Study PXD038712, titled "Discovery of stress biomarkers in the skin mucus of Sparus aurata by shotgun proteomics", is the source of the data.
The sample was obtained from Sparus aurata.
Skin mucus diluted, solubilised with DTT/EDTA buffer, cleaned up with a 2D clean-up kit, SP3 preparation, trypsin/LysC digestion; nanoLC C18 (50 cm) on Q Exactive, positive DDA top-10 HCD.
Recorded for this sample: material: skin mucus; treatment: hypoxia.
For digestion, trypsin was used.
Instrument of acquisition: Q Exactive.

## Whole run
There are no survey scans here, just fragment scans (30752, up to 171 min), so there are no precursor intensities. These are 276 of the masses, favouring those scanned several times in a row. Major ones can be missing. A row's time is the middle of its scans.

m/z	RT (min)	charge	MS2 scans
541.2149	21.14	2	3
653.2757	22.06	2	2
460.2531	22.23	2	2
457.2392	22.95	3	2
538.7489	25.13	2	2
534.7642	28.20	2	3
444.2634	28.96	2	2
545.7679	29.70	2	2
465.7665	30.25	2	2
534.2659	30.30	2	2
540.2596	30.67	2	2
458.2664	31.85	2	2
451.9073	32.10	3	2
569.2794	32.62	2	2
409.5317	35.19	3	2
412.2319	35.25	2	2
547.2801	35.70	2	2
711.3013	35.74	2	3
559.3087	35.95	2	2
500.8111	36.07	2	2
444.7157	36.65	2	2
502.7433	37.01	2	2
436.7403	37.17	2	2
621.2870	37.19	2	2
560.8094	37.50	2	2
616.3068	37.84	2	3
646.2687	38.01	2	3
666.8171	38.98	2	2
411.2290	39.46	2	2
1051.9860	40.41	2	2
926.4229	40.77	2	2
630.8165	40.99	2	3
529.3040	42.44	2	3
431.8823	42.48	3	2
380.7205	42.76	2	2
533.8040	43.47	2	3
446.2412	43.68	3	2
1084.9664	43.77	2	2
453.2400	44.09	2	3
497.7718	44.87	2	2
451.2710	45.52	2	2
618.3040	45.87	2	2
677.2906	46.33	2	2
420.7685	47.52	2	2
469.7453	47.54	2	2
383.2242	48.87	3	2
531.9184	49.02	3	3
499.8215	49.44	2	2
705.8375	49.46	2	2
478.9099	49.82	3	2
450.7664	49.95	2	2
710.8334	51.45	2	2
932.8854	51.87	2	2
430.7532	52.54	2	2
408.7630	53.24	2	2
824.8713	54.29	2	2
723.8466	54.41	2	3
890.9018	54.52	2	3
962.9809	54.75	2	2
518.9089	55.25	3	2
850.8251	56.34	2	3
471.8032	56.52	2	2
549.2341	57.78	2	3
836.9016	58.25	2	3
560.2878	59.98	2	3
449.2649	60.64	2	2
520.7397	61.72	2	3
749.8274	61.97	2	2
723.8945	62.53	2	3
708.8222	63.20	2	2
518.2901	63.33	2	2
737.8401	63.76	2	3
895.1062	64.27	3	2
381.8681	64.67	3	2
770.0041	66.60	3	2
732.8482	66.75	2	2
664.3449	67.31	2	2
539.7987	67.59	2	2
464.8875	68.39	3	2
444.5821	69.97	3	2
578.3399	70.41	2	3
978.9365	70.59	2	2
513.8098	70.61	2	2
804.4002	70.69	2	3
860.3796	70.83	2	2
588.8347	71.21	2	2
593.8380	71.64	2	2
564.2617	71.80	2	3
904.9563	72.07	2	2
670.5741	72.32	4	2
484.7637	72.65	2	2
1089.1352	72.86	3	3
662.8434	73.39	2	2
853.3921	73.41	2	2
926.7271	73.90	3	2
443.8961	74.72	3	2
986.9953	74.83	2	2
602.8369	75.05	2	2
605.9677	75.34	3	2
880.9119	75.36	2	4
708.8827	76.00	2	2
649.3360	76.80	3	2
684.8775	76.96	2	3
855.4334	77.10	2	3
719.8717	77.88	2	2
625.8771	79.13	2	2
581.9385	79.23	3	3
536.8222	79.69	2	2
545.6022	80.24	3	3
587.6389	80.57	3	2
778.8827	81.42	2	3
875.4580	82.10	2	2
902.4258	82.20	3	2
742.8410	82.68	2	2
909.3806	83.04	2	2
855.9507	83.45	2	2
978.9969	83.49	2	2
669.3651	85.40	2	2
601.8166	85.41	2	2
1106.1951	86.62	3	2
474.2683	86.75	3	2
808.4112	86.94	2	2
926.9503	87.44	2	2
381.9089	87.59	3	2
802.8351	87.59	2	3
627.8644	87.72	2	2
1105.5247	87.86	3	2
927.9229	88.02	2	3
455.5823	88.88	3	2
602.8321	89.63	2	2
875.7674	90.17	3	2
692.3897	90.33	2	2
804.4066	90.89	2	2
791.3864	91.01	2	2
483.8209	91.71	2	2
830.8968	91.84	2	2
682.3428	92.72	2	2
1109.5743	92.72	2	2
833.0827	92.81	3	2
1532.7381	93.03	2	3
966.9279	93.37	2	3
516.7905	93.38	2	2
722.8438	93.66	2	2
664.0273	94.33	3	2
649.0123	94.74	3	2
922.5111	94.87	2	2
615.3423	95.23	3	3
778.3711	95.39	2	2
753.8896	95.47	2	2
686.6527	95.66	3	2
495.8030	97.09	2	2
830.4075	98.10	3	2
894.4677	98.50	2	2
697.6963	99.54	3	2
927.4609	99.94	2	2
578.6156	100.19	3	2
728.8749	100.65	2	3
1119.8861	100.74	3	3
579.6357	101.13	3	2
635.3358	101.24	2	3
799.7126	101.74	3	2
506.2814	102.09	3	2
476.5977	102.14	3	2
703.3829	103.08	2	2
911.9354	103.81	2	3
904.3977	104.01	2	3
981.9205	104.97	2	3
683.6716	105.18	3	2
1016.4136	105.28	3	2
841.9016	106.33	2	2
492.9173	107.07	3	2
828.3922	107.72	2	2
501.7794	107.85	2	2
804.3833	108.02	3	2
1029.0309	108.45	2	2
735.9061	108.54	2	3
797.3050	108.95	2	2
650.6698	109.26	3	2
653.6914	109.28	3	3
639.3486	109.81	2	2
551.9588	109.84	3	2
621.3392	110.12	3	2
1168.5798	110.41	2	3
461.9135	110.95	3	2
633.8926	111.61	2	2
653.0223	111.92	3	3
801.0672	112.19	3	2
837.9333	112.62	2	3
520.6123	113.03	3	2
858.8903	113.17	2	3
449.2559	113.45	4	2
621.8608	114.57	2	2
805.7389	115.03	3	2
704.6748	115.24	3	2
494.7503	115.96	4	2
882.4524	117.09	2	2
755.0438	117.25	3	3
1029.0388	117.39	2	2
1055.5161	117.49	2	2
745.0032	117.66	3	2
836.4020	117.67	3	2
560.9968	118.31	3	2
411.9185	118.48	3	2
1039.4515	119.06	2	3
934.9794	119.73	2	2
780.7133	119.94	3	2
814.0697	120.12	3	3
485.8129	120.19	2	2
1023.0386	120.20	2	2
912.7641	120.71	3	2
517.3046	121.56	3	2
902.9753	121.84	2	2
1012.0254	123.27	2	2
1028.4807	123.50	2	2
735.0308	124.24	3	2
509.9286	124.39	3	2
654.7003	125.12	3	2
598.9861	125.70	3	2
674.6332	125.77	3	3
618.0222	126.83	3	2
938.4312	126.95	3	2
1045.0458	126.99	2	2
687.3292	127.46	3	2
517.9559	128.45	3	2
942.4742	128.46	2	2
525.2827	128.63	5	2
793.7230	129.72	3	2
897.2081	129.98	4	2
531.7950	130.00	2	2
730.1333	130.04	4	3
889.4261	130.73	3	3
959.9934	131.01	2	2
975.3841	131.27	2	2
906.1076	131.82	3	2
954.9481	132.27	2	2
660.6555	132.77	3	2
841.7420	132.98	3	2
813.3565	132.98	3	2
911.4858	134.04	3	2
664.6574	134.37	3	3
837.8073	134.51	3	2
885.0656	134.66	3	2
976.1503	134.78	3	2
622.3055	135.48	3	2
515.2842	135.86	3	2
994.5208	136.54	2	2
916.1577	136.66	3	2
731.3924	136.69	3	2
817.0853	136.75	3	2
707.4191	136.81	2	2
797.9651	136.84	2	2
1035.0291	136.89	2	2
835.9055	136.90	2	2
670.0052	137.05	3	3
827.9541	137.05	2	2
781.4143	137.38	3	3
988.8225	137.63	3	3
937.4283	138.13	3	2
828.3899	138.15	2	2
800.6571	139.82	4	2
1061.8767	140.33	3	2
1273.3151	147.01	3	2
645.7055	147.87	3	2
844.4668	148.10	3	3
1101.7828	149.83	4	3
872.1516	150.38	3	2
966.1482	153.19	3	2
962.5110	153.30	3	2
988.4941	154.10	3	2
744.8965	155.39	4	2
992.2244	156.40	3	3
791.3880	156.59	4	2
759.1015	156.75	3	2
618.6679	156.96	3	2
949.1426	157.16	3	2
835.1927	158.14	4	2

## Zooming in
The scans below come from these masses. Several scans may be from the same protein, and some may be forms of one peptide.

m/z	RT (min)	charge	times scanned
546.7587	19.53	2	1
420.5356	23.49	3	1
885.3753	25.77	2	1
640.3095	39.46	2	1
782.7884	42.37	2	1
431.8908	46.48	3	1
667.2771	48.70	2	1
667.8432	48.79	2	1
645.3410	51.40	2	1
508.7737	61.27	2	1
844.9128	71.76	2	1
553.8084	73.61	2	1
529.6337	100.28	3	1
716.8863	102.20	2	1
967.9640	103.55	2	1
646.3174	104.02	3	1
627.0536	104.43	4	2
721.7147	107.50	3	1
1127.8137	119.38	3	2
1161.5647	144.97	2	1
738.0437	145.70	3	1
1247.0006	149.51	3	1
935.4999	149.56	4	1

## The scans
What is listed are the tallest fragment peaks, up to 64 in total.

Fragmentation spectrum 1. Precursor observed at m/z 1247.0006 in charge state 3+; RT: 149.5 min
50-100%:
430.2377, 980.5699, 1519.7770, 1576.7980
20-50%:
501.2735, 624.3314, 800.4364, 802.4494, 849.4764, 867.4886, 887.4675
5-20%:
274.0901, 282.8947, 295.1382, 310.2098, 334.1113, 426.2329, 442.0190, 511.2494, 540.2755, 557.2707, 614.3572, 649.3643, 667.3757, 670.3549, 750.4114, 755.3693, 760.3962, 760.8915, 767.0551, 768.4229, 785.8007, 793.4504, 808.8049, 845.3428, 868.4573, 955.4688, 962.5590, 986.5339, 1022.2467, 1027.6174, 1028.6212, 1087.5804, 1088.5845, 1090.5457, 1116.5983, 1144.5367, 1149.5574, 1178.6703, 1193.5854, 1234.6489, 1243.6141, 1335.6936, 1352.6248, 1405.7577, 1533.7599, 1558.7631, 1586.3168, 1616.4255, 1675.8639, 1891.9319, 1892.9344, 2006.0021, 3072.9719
Fragment annotation: 430.2377: y4, 501.2735: y5 +A, 614.3572: y6 +L, 800.4364: y7 +W, 887.4675: y8 +S, 986.5339: y9 +V, 1087.5804: y10 +T, 1234.6489: y11 +F, 1335.6936: y12 +T, 1519.7770: y14 +PS, 760.3962: y14++, 1576.7980: y15 +G, 1675.8639: y16 +V, 1891.9319: y18 +SE, 310.2098: b3 +PLV, 667.3757: b7, 768.4229: b8 +T, 867.4886: b9 +V, 980.5699: b10 +I, 1178.6703: b12 +PT, 649.3643: b7-H2O, 750.4114: b8-H2O, 849.4764: b9-H2O, 962.5590: b10-H2O, 426.2329: internal PTNL, 511.2494: internal PTPTN, 557.2707: internal PTNLM, 624.3314: internal PTPTNL, 670.3549: internal PTNLMI, 760.8915: y14++ isotope, 1088.5845: y10 isotope, 1892.9344: y18 isotope
Interpretation: PLVGTQATVIPTPTNLMISEVGPSTFTVSWLAPSAR 0.99
Source protein: Fibronectin (FN1, A0A671XPU4)

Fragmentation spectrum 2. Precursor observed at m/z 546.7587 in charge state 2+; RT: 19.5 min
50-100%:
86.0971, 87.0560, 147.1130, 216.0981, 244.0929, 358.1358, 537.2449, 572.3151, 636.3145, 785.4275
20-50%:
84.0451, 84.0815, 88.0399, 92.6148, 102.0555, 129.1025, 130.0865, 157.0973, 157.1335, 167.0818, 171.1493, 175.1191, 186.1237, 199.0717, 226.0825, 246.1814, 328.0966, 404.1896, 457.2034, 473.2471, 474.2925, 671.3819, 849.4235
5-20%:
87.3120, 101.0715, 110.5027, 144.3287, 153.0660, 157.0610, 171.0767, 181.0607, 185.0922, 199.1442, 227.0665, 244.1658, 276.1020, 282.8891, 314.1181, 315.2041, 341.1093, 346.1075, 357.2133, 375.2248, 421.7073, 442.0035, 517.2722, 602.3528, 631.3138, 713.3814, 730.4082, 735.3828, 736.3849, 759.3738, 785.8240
Fragment annotation: 175.1191: y1 +R, 537.2449: y4 +SQM(+15.99), 636.3145: y5 +V, 735.3828: y6 +V, 849.4235: y7 +N, 244.0929: b2 +NE, 358.1358: b3 +N, 457.2034: b4 +V, 473.2471: y4-CH4SO, 572.3151: y5-CH4SO, 671.3819: y6-CH4SO, 785.4275: y7-CH4SO, 226.0825: b2-H2O, 227.0665: b2-NH3, 341.1093: b3-NH3, 87.0560: a1, 216.0981: a2, 84.0451: imm. E-H2O, 101.0715: imm. Q, 102.0555: imm. E
Interpretation: NENVVSQM(+15.99)R 0.99
Source protein: RING-type E3 ubiquitin transferase (trim25, A0A671TF56)

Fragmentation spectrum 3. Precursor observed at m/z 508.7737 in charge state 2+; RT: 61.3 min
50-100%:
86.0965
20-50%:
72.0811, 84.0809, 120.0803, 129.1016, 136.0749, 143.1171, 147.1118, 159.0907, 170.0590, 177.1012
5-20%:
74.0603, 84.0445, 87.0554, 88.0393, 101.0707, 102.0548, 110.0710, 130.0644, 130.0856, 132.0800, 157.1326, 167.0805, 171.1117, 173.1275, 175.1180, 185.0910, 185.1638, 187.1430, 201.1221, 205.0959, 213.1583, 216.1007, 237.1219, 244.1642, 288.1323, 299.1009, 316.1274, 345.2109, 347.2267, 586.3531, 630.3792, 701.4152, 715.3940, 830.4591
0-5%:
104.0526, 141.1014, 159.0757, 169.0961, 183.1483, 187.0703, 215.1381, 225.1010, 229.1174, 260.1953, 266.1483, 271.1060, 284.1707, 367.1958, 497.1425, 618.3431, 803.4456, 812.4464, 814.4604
Fragment annotation: 147.1118: y1 +K, 347.2267: y3 +TV, 630.3792: y6 +PSV, 701.4152: y7 +A, 830.4591: y8 +E, 316.1274: b2 +WE, 129.1016: y1-H2O, 130.0856: y1-NH3, 215.1381: y4-NH3++, 812.4464: y8-H2O, 288.1323: a2, 72.0811: imm. V, 74.0603: imm. T, 84.0445: imm. E-H2O, 84.0809: imm. K-NH3, 102.0548: imm. E, 159.0907: imm. W
Interpretation: WEAPSVTVK 0.99
Source protein: Fibronectin (FN1, A0A671XPU4)

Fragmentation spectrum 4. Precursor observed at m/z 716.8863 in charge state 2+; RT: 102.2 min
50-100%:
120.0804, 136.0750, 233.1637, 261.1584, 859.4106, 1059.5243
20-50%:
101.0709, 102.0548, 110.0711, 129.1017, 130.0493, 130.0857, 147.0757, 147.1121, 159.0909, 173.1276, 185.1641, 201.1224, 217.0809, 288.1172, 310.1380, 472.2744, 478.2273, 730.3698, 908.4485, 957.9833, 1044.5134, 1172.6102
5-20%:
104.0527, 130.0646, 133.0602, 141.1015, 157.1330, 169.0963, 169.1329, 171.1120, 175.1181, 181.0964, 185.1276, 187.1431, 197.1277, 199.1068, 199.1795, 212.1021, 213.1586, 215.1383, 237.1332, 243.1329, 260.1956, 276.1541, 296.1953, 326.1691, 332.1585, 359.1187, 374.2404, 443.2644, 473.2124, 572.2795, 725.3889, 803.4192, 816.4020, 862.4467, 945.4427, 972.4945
Fragment annotation: 147.1121: y1 +K, 276.1541: y2 +E, 472.2744: y4 +PV, 730.3698: y7 +GSN, 859.4106: y8 +E, 972.4945: y9 +I, 1059.5243: y10 +S, 1172.6102: y11 +L, 261.1584: b2 +LF, 374.2404: b3 +L, 129.1017: y1-H2O, 130.0857: y1-NH3, 443.2644: b4-H2O, 233.1637: a2, 326.1691: internal PVE, 102.0548: imm. E, 120.0804: imm. F
Interpretation: LFLSIEGSNPVEK 0.99
Source protein: Fibronectin (FN1, A0A671XPU4)

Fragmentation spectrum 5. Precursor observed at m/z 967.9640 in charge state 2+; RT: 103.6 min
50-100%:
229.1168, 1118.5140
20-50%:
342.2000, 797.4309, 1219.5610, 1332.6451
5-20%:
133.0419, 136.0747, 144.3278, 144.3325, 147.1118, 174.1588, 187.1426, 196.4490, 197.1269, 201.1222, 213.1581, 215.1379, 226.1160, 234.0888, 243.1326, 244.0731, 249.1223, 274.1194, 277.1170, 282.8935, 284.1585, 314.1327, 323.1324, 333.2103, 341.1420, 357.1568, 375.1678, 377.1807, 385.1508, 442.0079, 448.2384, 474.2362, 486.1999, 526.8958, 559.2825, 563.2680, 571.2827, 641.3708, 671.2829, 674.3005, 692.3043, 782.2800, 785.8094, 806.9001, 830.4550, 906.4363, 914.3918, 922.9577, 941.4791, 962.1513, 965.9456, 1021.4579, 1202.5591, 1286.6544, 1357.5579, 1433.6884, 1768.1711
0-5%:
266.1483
Fragment annotation: 147.1118: y1 +K, 333.2103: y3 +SV, 448.2384: y4 +D, 563.2680: y5 +D, 692.3043: y6 +E, 906.4363: y8 +TI, 1021.4579: y9 +D, 1118.5140: y10 +P, 1219.5610: y11 +T, 1332.6451: y12 +L, 1433.6884: y13 +T, 229.1168: b2 +VE, 342.2000: b3 +L, 674.3005: y6-H2O, 201.1222: a2, 187.1426: internal TL-CO, 197.1269: internal TL-H2O, 215.1379: internal TL, 243.1326: internal EL, 274.1194: internal LC(+57.02), 314.1327: internal TPD, 357.1568: internal LC(+57.02)T-H2O, 375.1678: internal LC(+57.02)T, 671.2829: internal PDTIED, 133.0419: imm. C(cam)
Interpretation: VELC(+57.02)TLTPDTIEDDSVK 0.99
Source protein: calpain-2 (U5YQL7)

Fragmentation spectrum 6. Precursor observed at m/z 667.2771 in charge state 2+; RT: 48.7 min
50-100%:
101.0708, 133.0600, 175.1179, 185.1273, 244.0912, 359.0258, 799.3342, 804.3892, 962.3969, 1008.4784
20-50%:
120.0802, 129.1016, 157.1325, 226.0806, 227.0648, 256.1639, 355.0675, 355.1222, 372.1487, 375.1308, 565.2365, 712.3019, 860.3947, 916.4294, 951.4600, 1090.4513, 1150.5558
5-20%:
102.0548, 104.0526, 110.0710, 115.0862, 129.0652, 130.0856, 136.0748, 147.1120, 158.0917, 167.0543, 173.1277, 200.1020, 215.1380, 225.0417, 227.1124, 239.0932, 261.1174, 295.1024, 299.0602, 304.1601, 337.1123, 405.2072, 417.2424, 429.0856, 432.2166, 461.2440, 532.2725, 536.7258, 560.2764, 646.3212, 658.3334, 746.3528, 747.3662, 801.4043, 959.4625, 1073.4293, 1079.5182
Fragment annotation: 175.1179: y1 +R, 304.1601: y2 +E, 405.2072: y3 +T, 565.2365: y4 +C(+57.02), 712.3019: y5 +F, 799.3342: y6 +S, 962.3969: y7 +Y, 1090.4513: y8 +Q, 244.0912: b2 +DQ, 372.1487: b3 +Q, 158.0917: y1-NH3, 1073.4293: y8-NH3, 536.7258: y8-H2O++, 226.0806: b2-H2O, 227.0648: b2-NH3, 355.1222: b3-NH3, 101.0708: imm. Q, 102.0548: imm. E, 120.0802: imm. F, 136.0748: imm. Y
Interpretation: DQQYSFC(+57.02)TER 0.99
Source protein: Fibronectin (FN1, A0A671XPU4)
Further peaks fit a co-eluting peptide: ALAAGFGTNANATR, charge 2, m/z 667.84; its peaks: 185.1273: b2, 256.1639: b3, 461.2440: y4, 646.3212: y6, 747.3662: y7, 804.3892: y8, 951.4600: y9, 1008.4784: y10, 1079.5182: y11, 1150.5558: y12

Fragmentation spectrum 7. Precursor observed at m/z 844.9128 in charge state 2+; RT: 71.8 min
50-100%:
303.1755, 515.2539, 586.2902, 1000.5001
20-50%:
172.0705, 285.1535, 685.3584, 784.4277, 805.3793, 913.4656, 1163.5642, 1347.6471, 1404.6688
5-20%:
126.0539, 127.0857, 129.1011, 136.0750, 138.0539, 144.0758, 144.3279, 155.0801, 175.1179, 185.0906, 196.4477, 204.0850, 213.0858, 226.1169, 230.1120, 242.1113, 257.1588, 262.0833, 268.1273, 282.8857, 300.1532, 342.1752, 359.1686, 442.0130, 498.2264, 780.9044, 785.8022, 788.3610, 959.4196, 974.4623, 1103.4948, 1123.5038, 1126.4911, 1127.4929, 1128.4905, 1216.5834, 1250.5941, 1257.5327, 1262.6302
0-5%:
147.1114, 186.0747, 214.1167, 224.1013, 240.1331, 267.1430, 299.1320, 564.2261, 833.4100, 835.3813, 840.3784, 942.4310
Fragment annotation: 175.1179: y1 +R, 303.1755: y2 +Q, 515.2539: y4 +PD, 586.2902: y5 +A, 685.3584: y6 +V, 784.4277: y7 +V, 913.4656: y8 +E, 1000.5001: y9 +S, 1163.5642: y10 +Y, 1250.5941: y11 +S, 1347.6471: y12 +P, 1404.6688: y13 +G, 172.0705: b2 +NG, 285.1535: b3 +L, 342.1752: b4 +G, 498.2264: y4-NH3, 267.1430: b3-H2O, 268.1273: b3-NH3, 144.0758: a2, 257.1588: a3, 127.0857: internal GP-CO, 155.0801: internal GP, 185.0906: internal PS, 213.0858: internal PD, 224.1013: internal GPS-H2O, 242.1113: internal GPS, 564.2261: internal PSYSE, 136.0750: imm. Y
Interpretation: NGLGPSYSEVVAPDQR 0.99
Source protein: Fibronectin (FN1, A0A671XPU4)

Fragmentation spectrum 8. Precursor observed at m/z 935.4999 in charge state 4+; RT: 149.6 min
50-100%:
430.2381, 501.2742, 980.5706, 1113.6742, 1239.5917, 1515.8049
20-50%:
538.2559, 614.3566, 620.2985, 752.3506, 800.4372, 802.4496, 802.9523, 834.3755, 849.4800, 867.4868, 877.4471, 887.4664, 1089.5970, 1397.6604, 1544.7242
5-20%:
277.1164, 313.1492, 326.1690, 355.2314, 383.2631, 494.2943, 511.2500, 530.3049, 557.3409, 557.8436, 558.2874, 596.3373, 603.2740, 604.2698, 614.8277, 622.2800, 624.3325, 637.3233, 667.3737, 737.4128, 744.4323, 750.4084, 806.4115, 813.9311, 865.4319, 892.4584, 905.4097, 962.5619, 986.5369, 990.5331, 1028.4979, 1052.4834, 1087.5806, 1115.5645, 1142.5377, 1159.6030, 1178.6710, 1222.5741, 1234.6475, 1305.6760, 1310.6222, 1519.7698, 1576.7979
The same neutral mass as scan 1, at another charge and at about the same time. Recurring here: that scan's y6, y7, y8, y9, y10, y11, y14 and y15.
Fragment annotation: 430.2381: y4, 501.2742: y5 +A, 614.3566: y6 +L, 800.4372: y7 +W, 887.4664: y8 +S, 986.5369: y9 +V, 1087.5806: y10 +T, 1234.6475: y11 +F, 1519.7698: y14 +PST, 1576.7979: y15 +G, 596.3373: b6, 667.3737: b7 +A, 867.4868: b9 +TV, 980.5706: b10 +I, 1178.6710: b12 +PT, 750.4084: b8-H2O, 849.4800: b9-H2O, 962.5619: b10-H2O, 313.1492: internal PTN, 511.2500: internal PTPTN, 624.3325: internal PTPTNL
Interpretation: PLVGTQATVIPTPTNLMISEVGPSTFTVSWLAPSAR 0.90
Source protein: Fibronectin (FN1, A0A671XPU4)

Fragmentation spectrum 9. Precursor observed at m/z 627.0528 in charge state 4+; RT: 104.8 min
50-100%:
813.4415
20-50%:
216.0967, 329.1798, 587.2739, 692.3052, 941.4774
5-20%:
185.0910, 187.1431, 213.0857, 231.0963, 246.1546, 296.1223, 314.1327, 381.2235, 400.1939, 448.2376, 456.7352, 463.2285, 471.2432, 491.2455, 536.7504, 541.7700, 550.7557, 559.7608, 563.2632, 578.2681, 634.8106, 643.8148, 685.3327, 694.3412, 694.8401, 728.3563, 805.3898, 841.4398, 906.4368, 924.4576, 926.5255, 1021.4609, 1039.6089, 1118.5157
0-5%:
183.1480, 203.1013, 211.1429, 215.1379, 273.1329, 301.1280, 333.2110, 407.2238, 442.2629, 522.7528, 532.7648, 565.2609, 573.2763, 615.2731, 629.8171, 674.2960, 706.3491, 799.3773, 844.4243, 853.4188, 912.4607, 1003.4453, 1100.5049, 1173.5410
Against scan 5, this peptide measures about 570.27 Da heavier. Shared peaks include scan 5's y3, y4, y5, y6, y8, y9 and y10. Shifted by that mass: scan 5's b2 to 799.3773 (b6 here), b3 to 912.4607 (b7 here).
Fragment annotation: 333.2110: y3 +SVK, 448.2376: y4 +D, 563.2632: y5 +D, 692.3052: y6 +E, 805.3898: y7 +I, 906.4368: y8 +T, 1021.4609: y9 +D, 1118.5157: y10 +P, 559.7608: y10++, 301.1280: b2 +HY, 799.3773: b6, 400.1939: b6++, 912.4607: b7 +L, 456.7352: b7++, 536.7504: b8++ +C(+57.02), 1173.5410: b9 +T, 587.2739: b9++, 643.8148: b10++ +L, 694.3412: b11++ +T, 463.2285: b11+++, 674.2960: y6-H2O, 1003.4453: y9-H2O, 1100.5049: y10-H2O, 550.7557: y10-H2O++, 578.2681: b9-H2O++, 634.8106: b10-H2O++, 685.3327: b11-H2O++, 273.1329: a2, 296.1223: internal TPD-H2O, 314.1327: internal TPD, 694.8401: b11++ isotope
Interpretation: HYNRVELC(+57.02)TLTPDTIEDDSVK 0.99
Source protein: calpain-2 (U5YQL7)

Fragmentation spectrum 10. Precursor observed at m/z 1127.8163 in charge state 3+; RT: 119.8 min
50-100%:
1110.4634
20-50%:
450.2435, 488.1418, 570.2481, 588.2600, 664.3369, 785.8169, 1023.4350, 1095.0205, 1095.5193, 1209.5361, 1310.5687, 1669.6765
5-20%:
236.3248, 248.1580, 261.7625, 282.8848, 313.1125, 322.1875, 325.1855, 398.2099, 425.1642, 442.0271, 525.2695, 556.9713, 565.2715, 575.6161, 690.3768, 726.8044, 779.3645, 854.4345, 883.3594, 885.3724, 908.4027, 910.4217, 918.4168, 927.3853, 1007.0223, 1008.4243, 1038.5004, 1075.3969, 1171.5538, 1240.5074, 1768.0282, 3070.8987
Fragment annotation: 322.1875: y2 +FR, 450.2435: y4 +AG, 565.2715: y5 +D, 664.3369: y6 +V, 779.3645: y7 +D, 908.4027: y8 +E, 1023.4350: y9 +D, 1110.4634: y10 +S, 1209.5361: y11 +V, 1310.5687: y12 +T, 1669.6765: y15 +DDE, 1008.4243: y27+++, 588.2600: b5, 1075.3969: b9, 570.2481: b5-H2O, 325.1855: internal PVQ, 488.1418: internal PC(+57.02)DD
Interpretation: QTETQPC(+57.02)DDPVQAELDDETVSDEDVDAGFR 0.90
Source protein: calpain-2 (U5YQL7)

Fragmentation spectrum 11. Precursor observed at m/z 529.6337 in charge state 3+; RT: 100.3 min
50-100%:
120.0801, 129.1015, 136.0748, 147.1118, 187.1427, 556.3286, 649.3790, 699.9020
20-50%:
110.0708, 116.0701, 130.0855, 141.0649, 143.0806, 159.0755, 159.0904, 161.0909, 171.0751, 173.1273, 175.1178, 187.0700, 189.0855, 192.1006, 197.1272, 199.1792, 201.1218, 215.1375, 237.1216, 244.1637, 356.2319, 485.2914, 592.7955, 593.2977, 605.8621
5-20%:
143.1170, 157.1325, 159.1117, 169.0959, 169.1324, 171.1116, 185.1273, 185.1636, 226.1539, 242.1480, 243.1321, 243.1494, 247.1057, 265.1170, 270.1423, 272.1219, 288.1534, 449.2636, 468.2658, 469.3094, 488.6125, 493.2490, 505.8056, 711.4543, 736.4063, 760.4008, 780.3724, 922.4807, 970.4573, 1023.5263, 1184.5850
Fragment annotation: 175.1178: y1 +R, 485.2914: y4 +PGR, 243.1494: y4++, 711.4543: y6 +LL, 356.2319: y6++, 449.2636: y8++ +AD, 505.8056: y9++ +I, 556.3286: y10++ +T, 605.8621: y11++ +V, 649.3790: y12++ +S, 699.9020: y13++ +T, 189.0855: b2 +ST, 468.2658: y4-NH3, 171.0751: b2-H2O, 272.1219: b3-H2O, 161.0909: a2, 270.1423: internal TSV-H2O, 288.1534: internal TSV
Interpretation: STTSVTIADLLPGRR 0.99
Source protein: Fibronectin (FN1, A0A671XPU4)

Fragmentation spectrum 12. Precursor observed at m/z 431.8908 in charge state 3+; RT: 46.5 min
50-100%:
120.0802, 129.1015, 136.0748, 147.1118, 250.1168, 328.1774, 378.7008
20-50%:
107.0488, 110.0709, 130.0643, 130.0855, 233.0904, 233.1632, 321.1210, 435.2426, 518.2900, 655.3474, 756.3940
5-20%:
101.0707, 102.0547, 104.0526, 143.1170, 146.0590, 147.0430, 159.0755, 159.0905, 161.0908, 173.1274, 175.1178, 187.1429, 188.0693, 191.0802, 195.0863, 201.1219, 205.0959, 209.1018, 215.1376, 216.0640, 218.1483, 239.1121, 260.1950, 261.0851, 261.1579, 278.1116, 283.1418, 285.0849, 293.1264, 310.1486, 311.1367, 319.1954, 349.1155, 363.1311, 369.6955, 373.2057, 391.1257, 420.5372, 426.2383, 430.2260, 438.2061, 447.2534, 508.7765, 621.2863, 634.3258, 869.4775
Fragment annotation: 147.1118: y1 +K, 218.1483: y2 +A, 319.1954: y3 +T, 447.2534: y4 +Q, 518.2900: y5 +A, 655.3474: y6 +H, 328.1774: y6++, 756.3940: y7 +T, 378.7008: y7++, 869.4775: y8 +L, 435.2426: y8++, 508.7765: y9++ +F, 278.1116: b2 +NY, 129.1015: y1-H2O, 130.0855: y1-NH3, 201.1219: y2-NH3, 430.2260: y4-NH3, 369.6955: y7-H2O++, 426.2383: y8-H2O++, 261.0851: b2-NH3, 250.1168: a2, 187.1429: internal LT-CO, 209.1018: internal HA, 215.1376: internal LT, 233.1632: internal FL-CO, 239.1121: internal TH, 261.1579: internal FL, 283.1418: internal YF-CO, 310.1486: internal THA, 311.1367: internal YF, 438.2061: internal THAQ, 101.0707: imm. Q, 110.0709: imm. H, 120.0802: imm. F, 136.0748: imm. Y
Interpretation: NYFLTHAQTAK 0.99
Source protein: calpain-2 (U5YQL7)

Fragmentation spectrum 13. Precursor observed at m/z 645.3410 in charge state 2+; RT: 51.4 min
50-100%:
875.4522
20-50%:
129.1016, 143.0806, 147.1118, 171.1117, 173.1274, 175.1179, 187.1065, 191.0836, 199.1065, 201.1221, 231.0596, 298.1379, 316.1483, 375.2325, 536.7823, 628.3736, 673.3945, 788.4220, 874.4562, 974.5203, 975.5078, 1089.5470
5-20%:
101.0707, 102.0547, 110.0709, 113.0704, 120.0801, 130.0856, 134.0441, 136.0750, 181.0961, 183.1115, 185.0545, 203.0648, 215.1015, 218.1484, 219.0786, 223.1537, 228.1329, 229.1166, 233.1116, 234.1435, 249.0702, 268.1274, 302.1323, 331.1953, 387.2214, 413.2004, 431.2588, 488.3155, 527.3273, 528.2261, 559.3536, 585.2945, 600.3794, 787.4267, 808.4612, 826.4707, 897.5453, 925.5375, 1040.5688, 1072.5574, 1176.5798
Fragment annotation: 175.1179: y1 +R, 375.2325: y3 +TV, 488.3155: y4 +I, 559.3536: y5 +A, 673.3945: y6 +N, 788.4220: y7 +D, 875.4522: y8 +S, 974.5203: y9 +V, 1089.5470: y10 +D, 1176.5798: y11 +S, 201.1221: b2 +LS, 316.1483: b3 +D, 183.1115: b2-H2O, 298.1379: b3-H2O, 173.1274: a2, 302.1323: internal SDV
Interpretation: LSDVSDNAITVR 0.99
Source protein: Fibronectin (FN1, A0A671XPU4)
Further peaks fit a co-eluting peptide: SMPTSGALDNVAK, charge 2, m/z 645.82; its peaks: 147.1118: y1, 218.1484: y2, 219.0786: b2, 431.2588: y4, 787.4267: y8, 874.4562: y9, 975.5078: y10, 1072.5574: y11

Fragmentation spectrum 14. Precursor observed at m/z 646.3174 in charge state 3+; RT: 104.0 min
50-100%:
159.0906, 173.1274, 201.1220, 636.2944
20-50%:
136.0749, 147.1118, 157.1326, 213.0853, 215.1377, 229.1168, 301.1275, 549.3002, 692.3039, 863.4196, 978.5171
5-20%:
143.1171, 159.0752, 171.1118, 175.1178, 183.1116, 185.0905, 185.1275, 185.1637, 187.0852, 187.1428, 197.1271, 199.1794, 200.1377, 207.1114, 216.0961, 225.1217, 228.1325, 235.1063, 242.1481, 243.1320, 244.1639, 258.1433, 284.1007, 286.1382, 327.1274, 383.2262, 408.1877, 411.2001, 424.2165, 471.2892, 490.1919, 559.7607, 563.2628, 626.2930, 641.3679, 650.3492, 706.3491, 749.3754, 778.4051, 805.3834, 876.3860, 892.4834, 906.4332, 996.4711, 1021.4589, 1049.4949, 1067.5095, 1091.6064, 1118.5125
Fragment annotation: 147.1118: y1 +K, 563.2628: y5, 692.3039: y6 +E, 805.3834: y7 +I, 906.4332: y8 +T, 1021.4589: y9 +D, 1118.5125: y10 +P, 559.7607: y10++, 229.1168: b2 +VE, 201.1220: a2
Interpretation: VELC(+57.02)TLTPDTIEDDSVK selected as M+2 0.99
Source protein: calpain-2 (U5YQL7)

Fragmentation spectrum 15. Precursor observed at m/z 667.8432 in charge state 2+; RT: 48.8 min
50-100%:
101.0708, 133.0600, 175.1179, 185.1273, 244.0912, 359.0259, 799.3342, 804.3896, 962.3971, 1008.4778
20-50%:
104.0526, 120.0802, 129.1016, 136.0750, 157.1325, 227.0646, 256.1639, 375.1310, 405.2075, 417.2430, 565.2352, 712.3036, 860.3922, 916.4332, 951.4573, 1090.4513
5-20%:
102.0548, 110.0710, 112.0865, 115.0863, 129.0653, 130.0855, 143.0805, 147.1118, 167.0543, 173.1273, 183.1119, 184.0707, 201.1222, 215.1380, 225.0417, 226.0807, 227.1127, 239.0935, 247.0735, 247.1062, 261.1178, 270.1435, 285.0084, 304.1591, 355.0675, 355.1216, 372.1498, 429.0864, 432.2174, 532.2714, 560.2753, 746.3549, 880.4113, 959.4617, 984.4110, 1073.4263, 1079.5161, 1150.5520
Fragment annotation: 175.1179: y1 +R, 804.3896: y8, 951.4573: y9 +F, 1008.4778: y10 +G, 1079.5161: y11 +A, 1150.5520: y12 +A, 185.1273: b2 +AL, 256.1639: b3 +A, 157.1325: a2, 112.0865: imm. R-NH3, 120.0802: imm. F
Interpretation: ALAAGFGTNANATR 0.90
Source protein: calpain-2 (U5YQL7)
Further peaks fit a co-eluting peptide: DQQYSFC(+57.02)TER, charge 2, m/z 667.28; its peaks: 244.0912: b2, 304.1591: y2, 372.1498: b3, 405.2075: y3, 565.2352: y4, 712.3036: y5, 799.3342: y6, 962.3971: y7, 1090.4513: y8

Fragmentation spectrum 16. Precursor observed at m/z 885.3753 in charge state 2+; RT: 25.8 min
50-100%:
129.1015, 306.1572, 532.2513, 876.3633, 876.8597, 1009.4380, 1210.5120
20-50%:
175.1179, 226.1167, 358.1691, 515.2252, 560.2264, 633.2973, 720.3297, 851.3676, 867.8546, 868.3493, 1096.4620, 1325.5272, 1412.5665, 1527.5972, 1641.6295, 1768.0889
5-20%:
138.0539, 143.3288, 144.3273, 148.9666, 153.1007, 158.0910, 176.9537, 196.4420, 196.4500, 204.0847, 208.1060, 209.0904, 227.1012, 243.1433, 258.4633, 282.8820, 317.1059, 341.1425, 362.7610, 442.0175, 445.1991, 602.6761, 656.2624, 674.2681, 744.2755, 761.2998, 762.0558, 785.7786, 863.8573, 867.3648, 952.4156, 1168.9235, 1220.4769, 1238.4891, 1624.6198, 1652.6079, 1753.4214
Fragment annotation: 175.1179: y1 +R, 306.1572: y2 +M, 532.2513: y4 +PE, 633.2973: y5 +T, 720.3297: y6 +S, 851.3676: y7 +M, 952.4156: y8 +T, 1009.4380: y9 +G, 1096.4620: y10 +S, 1210.5120: y11 +N, 1325.5272: y12 +D, 1412.5665: y13 +S, 1527.5972: y14 +D, 1641.6295: y15 +N, 243.1433: b2 +KN, 358.1691: b3 +D, 445.1991: b4 +S, 560.2264: b5 +D, 674.2681: b6 +N, 761.2998: b7 +S, 1238.4891: b12, 158.0910: y1-NH3, 515.2252: y4-NH3, 1624.6198: y15-NH3, 226.1167: b2-NH3, 341.1425: b3-NH3, 656.2624: b6-H2O, 744.2755: b7-NH3, 1220.4769: b12-H2O, 876.3633: parent-H2O++, 876.8597: parent-NH3++, 209.0904: internal PE-H2O, 227.1012: internal PE, 317.1059: internal NDS
Interpretation: KNDSDNSGTMSTPEMR 0.99
Source protein: calpain-2 (U5YQL7)

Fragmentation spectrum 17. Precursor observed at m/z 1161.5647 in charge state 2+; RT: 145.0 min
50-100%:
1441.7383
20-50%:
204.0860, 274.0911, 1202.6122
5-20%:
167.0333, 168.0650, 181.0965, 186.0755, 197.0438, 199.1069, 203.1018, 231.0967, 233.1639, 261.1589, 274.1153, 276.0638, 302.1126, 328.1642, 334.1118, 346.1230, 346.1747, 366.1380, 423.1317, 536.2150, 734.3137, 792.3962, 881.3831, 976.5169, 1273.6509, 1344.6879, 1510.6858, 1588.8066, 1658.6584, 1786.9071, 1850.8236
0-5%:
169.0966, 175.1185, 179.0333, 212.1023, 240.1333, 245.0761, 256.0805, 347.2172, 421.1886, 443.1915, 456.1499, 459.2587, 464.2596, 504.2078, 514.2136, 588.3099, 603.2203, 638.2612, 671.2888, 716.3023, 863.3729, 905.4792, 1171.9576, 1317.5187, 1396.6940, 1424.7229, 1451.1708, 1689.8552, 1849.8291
Fragment annotation: 175.1185: y1 +R, 588.3099: y5, 792.3962: y7 +GF, 905.4792: y8 +L, 976.5169: y9 +A, 1202.6122: y11 +PE, 1273.6509: y12 +A, 1344.6879: y13 +A, 1441.7383: y14 +P, 1588.8066: y15 +F, 1689.8552: y16 +T, 1786.9071: y17 +P, 261.1589: b2 +LF, 421.1886: b3 +C(+57.02), 536.2150: b4 +D, 734.3137: b6 +PT, 881.3831: b7 +F, 1424.7229: y14-NH3, 716.3023: b6-H2O, 863.3729: b7-H2O, 233.1639: a2, 169.0966: internal PA, 181.0965: internal PT-H2O, 199.1069: internal PT, 240.1333: internal PAA, 276.0638: internal C(+57.02)D, 328.1642: internal PTF-H2O, 346.1747: internal PTF, 423.1317: internal FC(+57.02)D
Interpretation: LFC(+57.02)DPTFPAAPEALGFNELGR 0.99
Source protein: calpain-2 (U5YQL7)

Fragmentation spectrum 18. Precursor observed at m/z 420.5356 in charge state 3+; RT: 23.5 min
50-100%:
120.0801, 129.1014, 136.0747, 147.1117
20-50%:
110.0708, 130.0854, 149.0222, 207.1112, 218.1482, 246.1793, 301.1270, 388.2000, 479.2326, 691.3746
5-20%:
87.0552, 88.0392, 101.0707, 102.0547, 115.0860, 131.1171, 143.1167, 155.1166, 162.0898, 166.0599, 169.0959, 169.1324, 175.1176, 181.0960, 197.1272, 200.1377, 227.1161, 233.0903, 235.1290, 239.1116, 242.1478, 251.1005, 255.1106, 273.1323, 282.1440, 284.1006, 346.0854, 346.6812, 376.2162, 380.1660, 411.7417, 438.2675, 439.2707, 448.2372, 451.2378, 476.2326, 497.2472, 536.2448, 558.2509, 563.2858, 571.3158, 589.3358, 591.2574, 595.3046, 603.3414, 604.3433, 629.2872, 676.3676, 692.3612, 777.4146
Fragment annotation: 147.1117: y1 +K, 246.1793: y2 +V, 476.2326: y4 +DD, 591.2574: y5 +D, 301.1270: b2 +YH, 497.2472: b4 +PV, 129.1014: y1-H2O, 130.0854: y1-NH3, 380.1660: b3-H2O, 479.2326: b4-H2O, 273.1323: a2, 346.0854: internal DDD, 88.0392: imm. D, 110.0708: imm. H, 136.0747: imm. Y
Interpretation: YHPVATDDDVK 0.99
Source protein: Fibronectin (FN1, A0A671XPU4)

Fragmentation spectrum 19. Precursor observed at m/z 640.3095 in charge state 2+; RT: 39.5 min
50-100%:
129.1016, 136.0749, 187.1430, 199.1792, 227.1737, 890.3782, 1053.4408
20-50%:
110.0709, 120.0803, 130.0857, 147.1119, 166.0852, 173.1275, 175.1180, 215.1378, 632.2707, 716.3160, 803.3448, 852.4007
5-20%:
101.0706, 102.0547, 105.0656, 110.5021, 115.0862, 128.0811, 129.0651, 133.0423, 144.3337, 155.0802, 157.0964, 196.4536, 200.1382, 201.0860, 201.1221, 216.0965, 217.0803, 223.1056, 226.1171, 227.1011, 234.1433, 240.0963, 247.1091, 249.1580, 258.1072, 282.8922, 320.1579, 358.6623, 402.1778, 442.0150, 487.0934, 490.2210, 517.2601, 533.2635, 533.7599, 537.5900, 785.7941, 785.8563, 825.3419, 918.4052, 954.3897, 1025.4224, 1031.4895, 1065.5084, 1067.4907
Fragment annotation: 175.1180: y1 +R, 490.2210: y4 +EGE, 716.3160: y6 +PE, 358.6623: y6++, 803.3448: y7 +S, 402.1778: y7++, 890.3782: y8 +S, 1053.4408: y9 +Y, 227.1737: b2 +IL, 199.1792: a2, 102.0547: imm. E, 136.0749: imm. Y
Interpretation: ILYSSPEEGER 0.99
Source protein: Fibronectin (FN1, A0A671XPU4)

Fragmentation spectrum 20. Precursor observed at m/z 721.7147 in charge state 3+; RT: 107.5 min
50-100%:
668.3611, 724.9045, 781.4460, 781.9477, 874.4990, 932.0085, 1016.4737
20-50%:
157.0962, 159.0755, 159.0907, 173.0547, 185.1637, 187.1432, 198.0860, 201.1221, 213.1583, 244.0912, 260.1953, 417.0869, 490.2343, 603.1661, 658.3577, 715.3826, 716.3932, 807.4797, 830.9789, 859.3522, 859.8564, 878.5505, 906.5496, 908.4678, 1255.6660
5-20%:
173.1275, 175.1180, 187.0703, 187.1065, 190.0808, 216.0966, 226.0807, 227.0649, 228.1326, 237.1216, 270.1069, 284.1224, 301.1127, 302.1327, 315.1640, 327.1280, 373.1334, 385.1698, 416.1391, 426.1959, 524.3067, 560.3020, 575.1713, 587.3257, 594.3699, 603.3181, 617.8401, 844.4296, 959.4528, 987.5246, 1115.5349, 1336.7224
Fragment annotation: 260.1953: y2 +IK, 524.3067: y4 +YT, 908.4678: y8, 617.8401: y11++ +GLR, 668.3611: y12++ +T, 724.9045: y13++ +L, 781.4460: y14++ +L, 830.9789: y15++ +V, 874.4990: y16++ +S, 932.0085: y17++ +D, 173.0547: b2 +GD, 301.1127: b3 +Q, 416.1391: b4 +D, 1255.6660: b12, 716.3932: y13-NH3++, 987.5246: y18-NH3++, 284.1224: internal DSV-H2O, 302.1327: internal DSV, 385.1698: internal PGTE, 781.9477: y14++ isotope
Interpretation: GDQDSVLLTGLRPGTEYTIK 0.99
Source protein: Fibronectin (FN1, A0A671XPU4)

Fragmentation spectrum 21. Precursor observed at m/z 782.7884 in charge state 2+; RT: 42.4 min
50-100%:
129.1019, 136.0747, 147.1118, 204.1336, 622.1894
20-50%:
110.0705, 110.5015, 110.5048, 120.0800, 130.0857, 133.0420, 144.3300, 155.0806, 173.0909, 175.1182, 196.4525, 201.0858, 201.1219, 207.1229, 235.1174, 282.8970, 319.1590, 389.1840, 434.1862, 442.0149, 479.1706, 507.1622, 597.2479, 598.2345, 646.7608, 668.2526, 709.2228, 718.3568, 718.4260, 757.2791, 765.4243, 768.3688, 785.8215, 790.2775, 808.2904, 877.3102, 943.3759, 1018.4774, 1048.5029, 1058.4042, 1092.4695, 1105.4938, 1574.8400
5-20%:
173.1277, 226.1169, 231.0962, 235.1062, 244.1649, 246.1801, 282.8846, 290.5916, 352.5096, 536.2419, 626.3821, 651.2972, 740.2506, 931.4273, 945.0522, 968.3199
Fragment annotation: 147.1118: y1 +K, 204.1336: y2 +G, 319.1590: y3 +D, 434.1862: y4 +D, 597.2479: y5 +Y, 757.2791: y6 +C(+57.02), 943.3759: y8 +SV, 1058.4042: y9 +D, 598.2345: y10++ +H, 646.7608: y11++ +P, 507.1622: b4, 622.1894: b5 +D, 709.2228: b6 +S, 808.2904: b7 +V, 968.3199: b8 +C(+57.02), 129.1019: y1-H2O, 130.0857: y1-NH3, 740.2506: y6-NH3, 790.2775: b7-H2O, 479.1706: a4, 536.2419: internal PHDSV, 110.0705: imm. H, 133.0420: imm. C(cam), 136.0747: imm. Y
Interpretation: C(+39.99)EPHDSVC(+57.02)YDDGK 0.75; alternatively another sequence or form 0.25
Source protein: Fibronectin (FN1, A0A671XPU4), if the peptide is right

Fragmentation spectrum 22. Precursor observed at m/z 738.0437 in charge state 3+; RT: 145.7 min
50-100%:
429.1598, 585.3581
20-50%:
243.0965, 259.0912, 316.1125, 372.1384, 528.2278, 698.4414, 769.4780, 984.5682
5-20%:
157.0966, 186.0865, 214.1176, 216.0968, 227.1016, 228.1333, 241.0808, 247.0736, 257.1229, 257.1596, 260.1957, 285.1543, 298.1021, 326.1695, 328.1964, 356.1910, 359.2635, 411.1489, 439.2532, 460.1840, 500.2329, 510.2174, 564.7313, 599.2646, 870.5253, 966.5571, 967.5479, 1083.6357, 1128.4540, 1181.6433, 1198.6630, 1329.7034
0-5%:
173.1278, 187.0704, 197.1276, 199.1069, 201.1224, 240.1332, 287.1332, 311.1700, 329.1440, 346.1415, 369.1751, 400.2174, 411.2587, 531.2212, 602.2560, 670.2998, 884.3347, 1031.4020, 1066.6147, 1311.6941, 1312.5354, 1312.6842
Fragment annotation: 260.1957: y2 +LK, 359.2635: y3 +V, 585.3581: y5 +PE, 698.4414: y6 +L, 769.4780: y7 +A, 870.5253: y8 +T, 984.5682: y9 +N, 1083.6357: y10 +V, 1198.6630: y11 +D, 1329.7034: y12 +M, 243.0965: b2 +(+42.01)-AE, 372.1384: b3 +E, 429.1598: b4 +G, 528.2278: b5 +V, 599.2646: b6 +A, 670.2998: b7 +A, 966.5571: y9-H2O, 967.5479: y9-NH3, 1066.6147: y10-NH3, 1181.6433: y11-NH3, 1311.6941: y12-H2O, 1312.6842: y12-NH3, 411.1489: b4-H2O, 510.2174: b5-H2O, 500.2329: a5, 157.0966: internal GV, 186.0865: internal AGG, 187.0704: internal EG, 199.1069: internal PE-CO, 214.1176: internal VN, 216.0968: internal NT, 227.1016: internal PE, 228.1333: internal GVA, 241.0808: internal EE-H2O, 247.0736: internal MD, 257.1229: internal AAGG, 259.0912: internal EE, 285.1543: internal AGGV, 287.1332: internal NTA, 298.1021: internal EEG-H2O, 316.1125: internal EEG, 326.1695: internal PEV, 329.1440: internal DVN, 346.1415: internal VMD, 400.2174: internal NTAL, 439.2532: internal LPEV, 460.1840: internal MDVN
Interpretation: (+42.01)-AEEGVAAGGVMDVNTALPEVLK 0.99
Source protein: 40S ribosomal protein S12 (RPS12, A0A671VYI1)

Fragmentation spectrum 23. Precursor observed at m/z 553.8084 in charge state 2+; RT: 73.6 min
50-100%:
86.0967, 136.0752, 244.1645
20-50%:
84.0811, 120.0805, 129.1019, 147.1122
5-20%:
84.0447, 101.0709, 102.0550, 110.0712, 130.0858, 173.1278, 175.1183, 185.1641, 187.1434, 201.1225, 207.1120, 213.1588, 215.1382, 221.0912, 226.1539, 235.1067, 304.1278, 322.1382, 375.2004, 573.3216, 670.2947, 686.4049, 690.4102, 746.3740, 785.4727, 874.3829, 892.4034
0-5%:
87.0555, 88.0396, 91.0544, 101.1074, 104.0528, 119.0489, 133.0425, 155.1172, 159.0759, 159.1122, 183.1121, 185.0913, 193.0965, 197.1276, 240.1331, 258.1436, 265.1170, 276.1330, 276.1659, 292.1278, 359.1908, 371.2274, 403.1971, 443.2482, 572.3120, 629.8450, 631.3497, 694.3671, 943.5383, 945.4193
Fragment annotation: 147.1122: y1 +K, 244.1645: y2 +P, 359.1908: y3 +D, 573.3216: y5 +TL, 686.4049: y6 +L, 785.4727: y7 +V, 943.5383: y9 +GT, 221.0912: b2 +YG, 322.1382: b3 +T, 129.1019: y1-H2O, 130.0858: y1-NH3, 226.1539: y2-H2O, 304.1278: b3-H2O, 403.1971: b4-H2O, 193.0965: a2, 159.0759: internal GT, 173.1278: internal TV-CO, 183.1121: internal TV-H2O, 185.1641: internal VL-CO, 187.1434: internal LT-CO, 197.1276: internal LT-H2O, 201.1225: internal TV, 213.1588: internal VL, 215.1382: internal LT, 240.1331: internal GTV-H2O, 258.1436: internal GTV, 371.2274: internal GTVL, 443.2482: internal LTLD, 84.0811: imm. K-NH3, 86.0967: imm. L/I, 88.0396: imm. D, 101.1074: imm. K, 136.0752: imm. Y
Interpretation: YGTVLTLDPK 0.99
Source protein: RING-type E3 ubiquitin transferase (trim25, A0A671TF56)
Further peaks fit a co-eluting peptide: YAGFSTC(+57.02)FR, charge 2, m/z 554.75; its peaks: 175.1183: y1, 235.1067: b2, 292.1278: b3, 670.2947: y5, 874.3829: y7, 945.4193: y8

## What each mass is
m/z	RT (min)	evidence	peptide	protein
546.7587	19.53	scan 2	NENVVSQM(+15.99)R	trim25
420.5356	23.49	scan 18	YHPVATDDDVK	FN1
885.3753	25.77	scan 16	KNDSDNSGTMSTPEMR	calpain-2 (U5YQL7)
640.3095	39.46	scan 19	ILYSSPEEGER	FN1
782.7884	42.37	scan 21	C(+39.99)EPHDSVC(+57.02)YDDGK (uncertain)	FN1, if the peptide is right
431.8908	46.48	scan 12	NYFLTHAQTAK	calpain-2 (U5YQL7)
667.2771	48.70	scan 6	DQQYSFC(+57.02)TER	FN1
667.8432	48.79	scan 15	ALAAGFGTNANATR	calpain-2 (U5YQL7)
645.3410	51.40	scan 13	LSDVSDNAITVR	FN1
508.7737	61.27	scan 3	WEAPSVTVK	FN1
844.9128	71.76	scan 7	NGLGPSYSEVVAPDQR	FN1
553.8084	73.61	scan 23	YGTVLTLDPK	trim25
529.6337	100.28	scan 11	STTSVTIADLLPGRR	FN1
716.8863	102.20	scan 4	LFLSIEGSNPVEK	FN1
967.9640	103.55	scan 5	VELC(+57.02)TLTPDTIEDDSVK	calpain-2 (U5YQL7)
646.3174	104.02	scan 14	VELC(+57.02)TLTPDTIEDDSVK selected as M+2	calpain-2 (U5YQL7)
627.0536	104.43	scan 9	HYNRVELC(+57.02)TLTPDTIEDDSVK	calpain-2 (U5YQL7)
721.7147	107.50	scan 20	GDQDSVLLTGLRPGTEYTIK	FN1
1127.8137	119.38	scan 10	QTETQPC(+57.02)DDPVQAELDDETVSDEDVDAGFR	calpain-2 (U5YQL7)
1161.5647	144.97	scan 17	LFC(+57.02)DPTFPAAPEALGFNELGR	calpain-2 (U5YQL7)
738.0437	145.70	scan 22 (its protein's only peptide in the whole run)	(+42.01)-AEEGVAAGGVMDVNTALPEVLK	RPS12 (rests on one peptide)
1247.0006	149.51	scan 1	PLVGTQATVIPTPTNLMISEVGPSTFTVSWLAPSAR	FN1
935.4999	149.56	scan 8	PLVGTQATVIPTPTNLMISEVGPSTFTVSWLAPSAR	FN1

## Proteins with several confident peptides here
- Scans 1, 3, 4, 6, 7, 8, 11, 13, 18, 19 and 20: 10 peptides of Fibronectin (FN1, A0A671XPU4). These scans cover residues 385-394, 748-762, 1008-1020, 1366-1376, 1531-1539, 1612-1623, 1642-1657, 1727-1737, 1745-1764 and 1776-1811 of its 2413 residues. Scan 21 may belong here too.
- Scans 2 and 23: 2 peptides of RING-type E3 ubiquitin transferase (trim25, A0A671TF56). These scans cover residues 213-221 and 436-445 of its 612 residues.
- Scans 5, 9, 10, 12, 14, 15, 16 and 17: 7 peptides of calpain-2 (U5YQL7). These scans cover residues 13-26, 45-65, 331-351, 448-458, 503-532 and 610-625 of its 697 residues.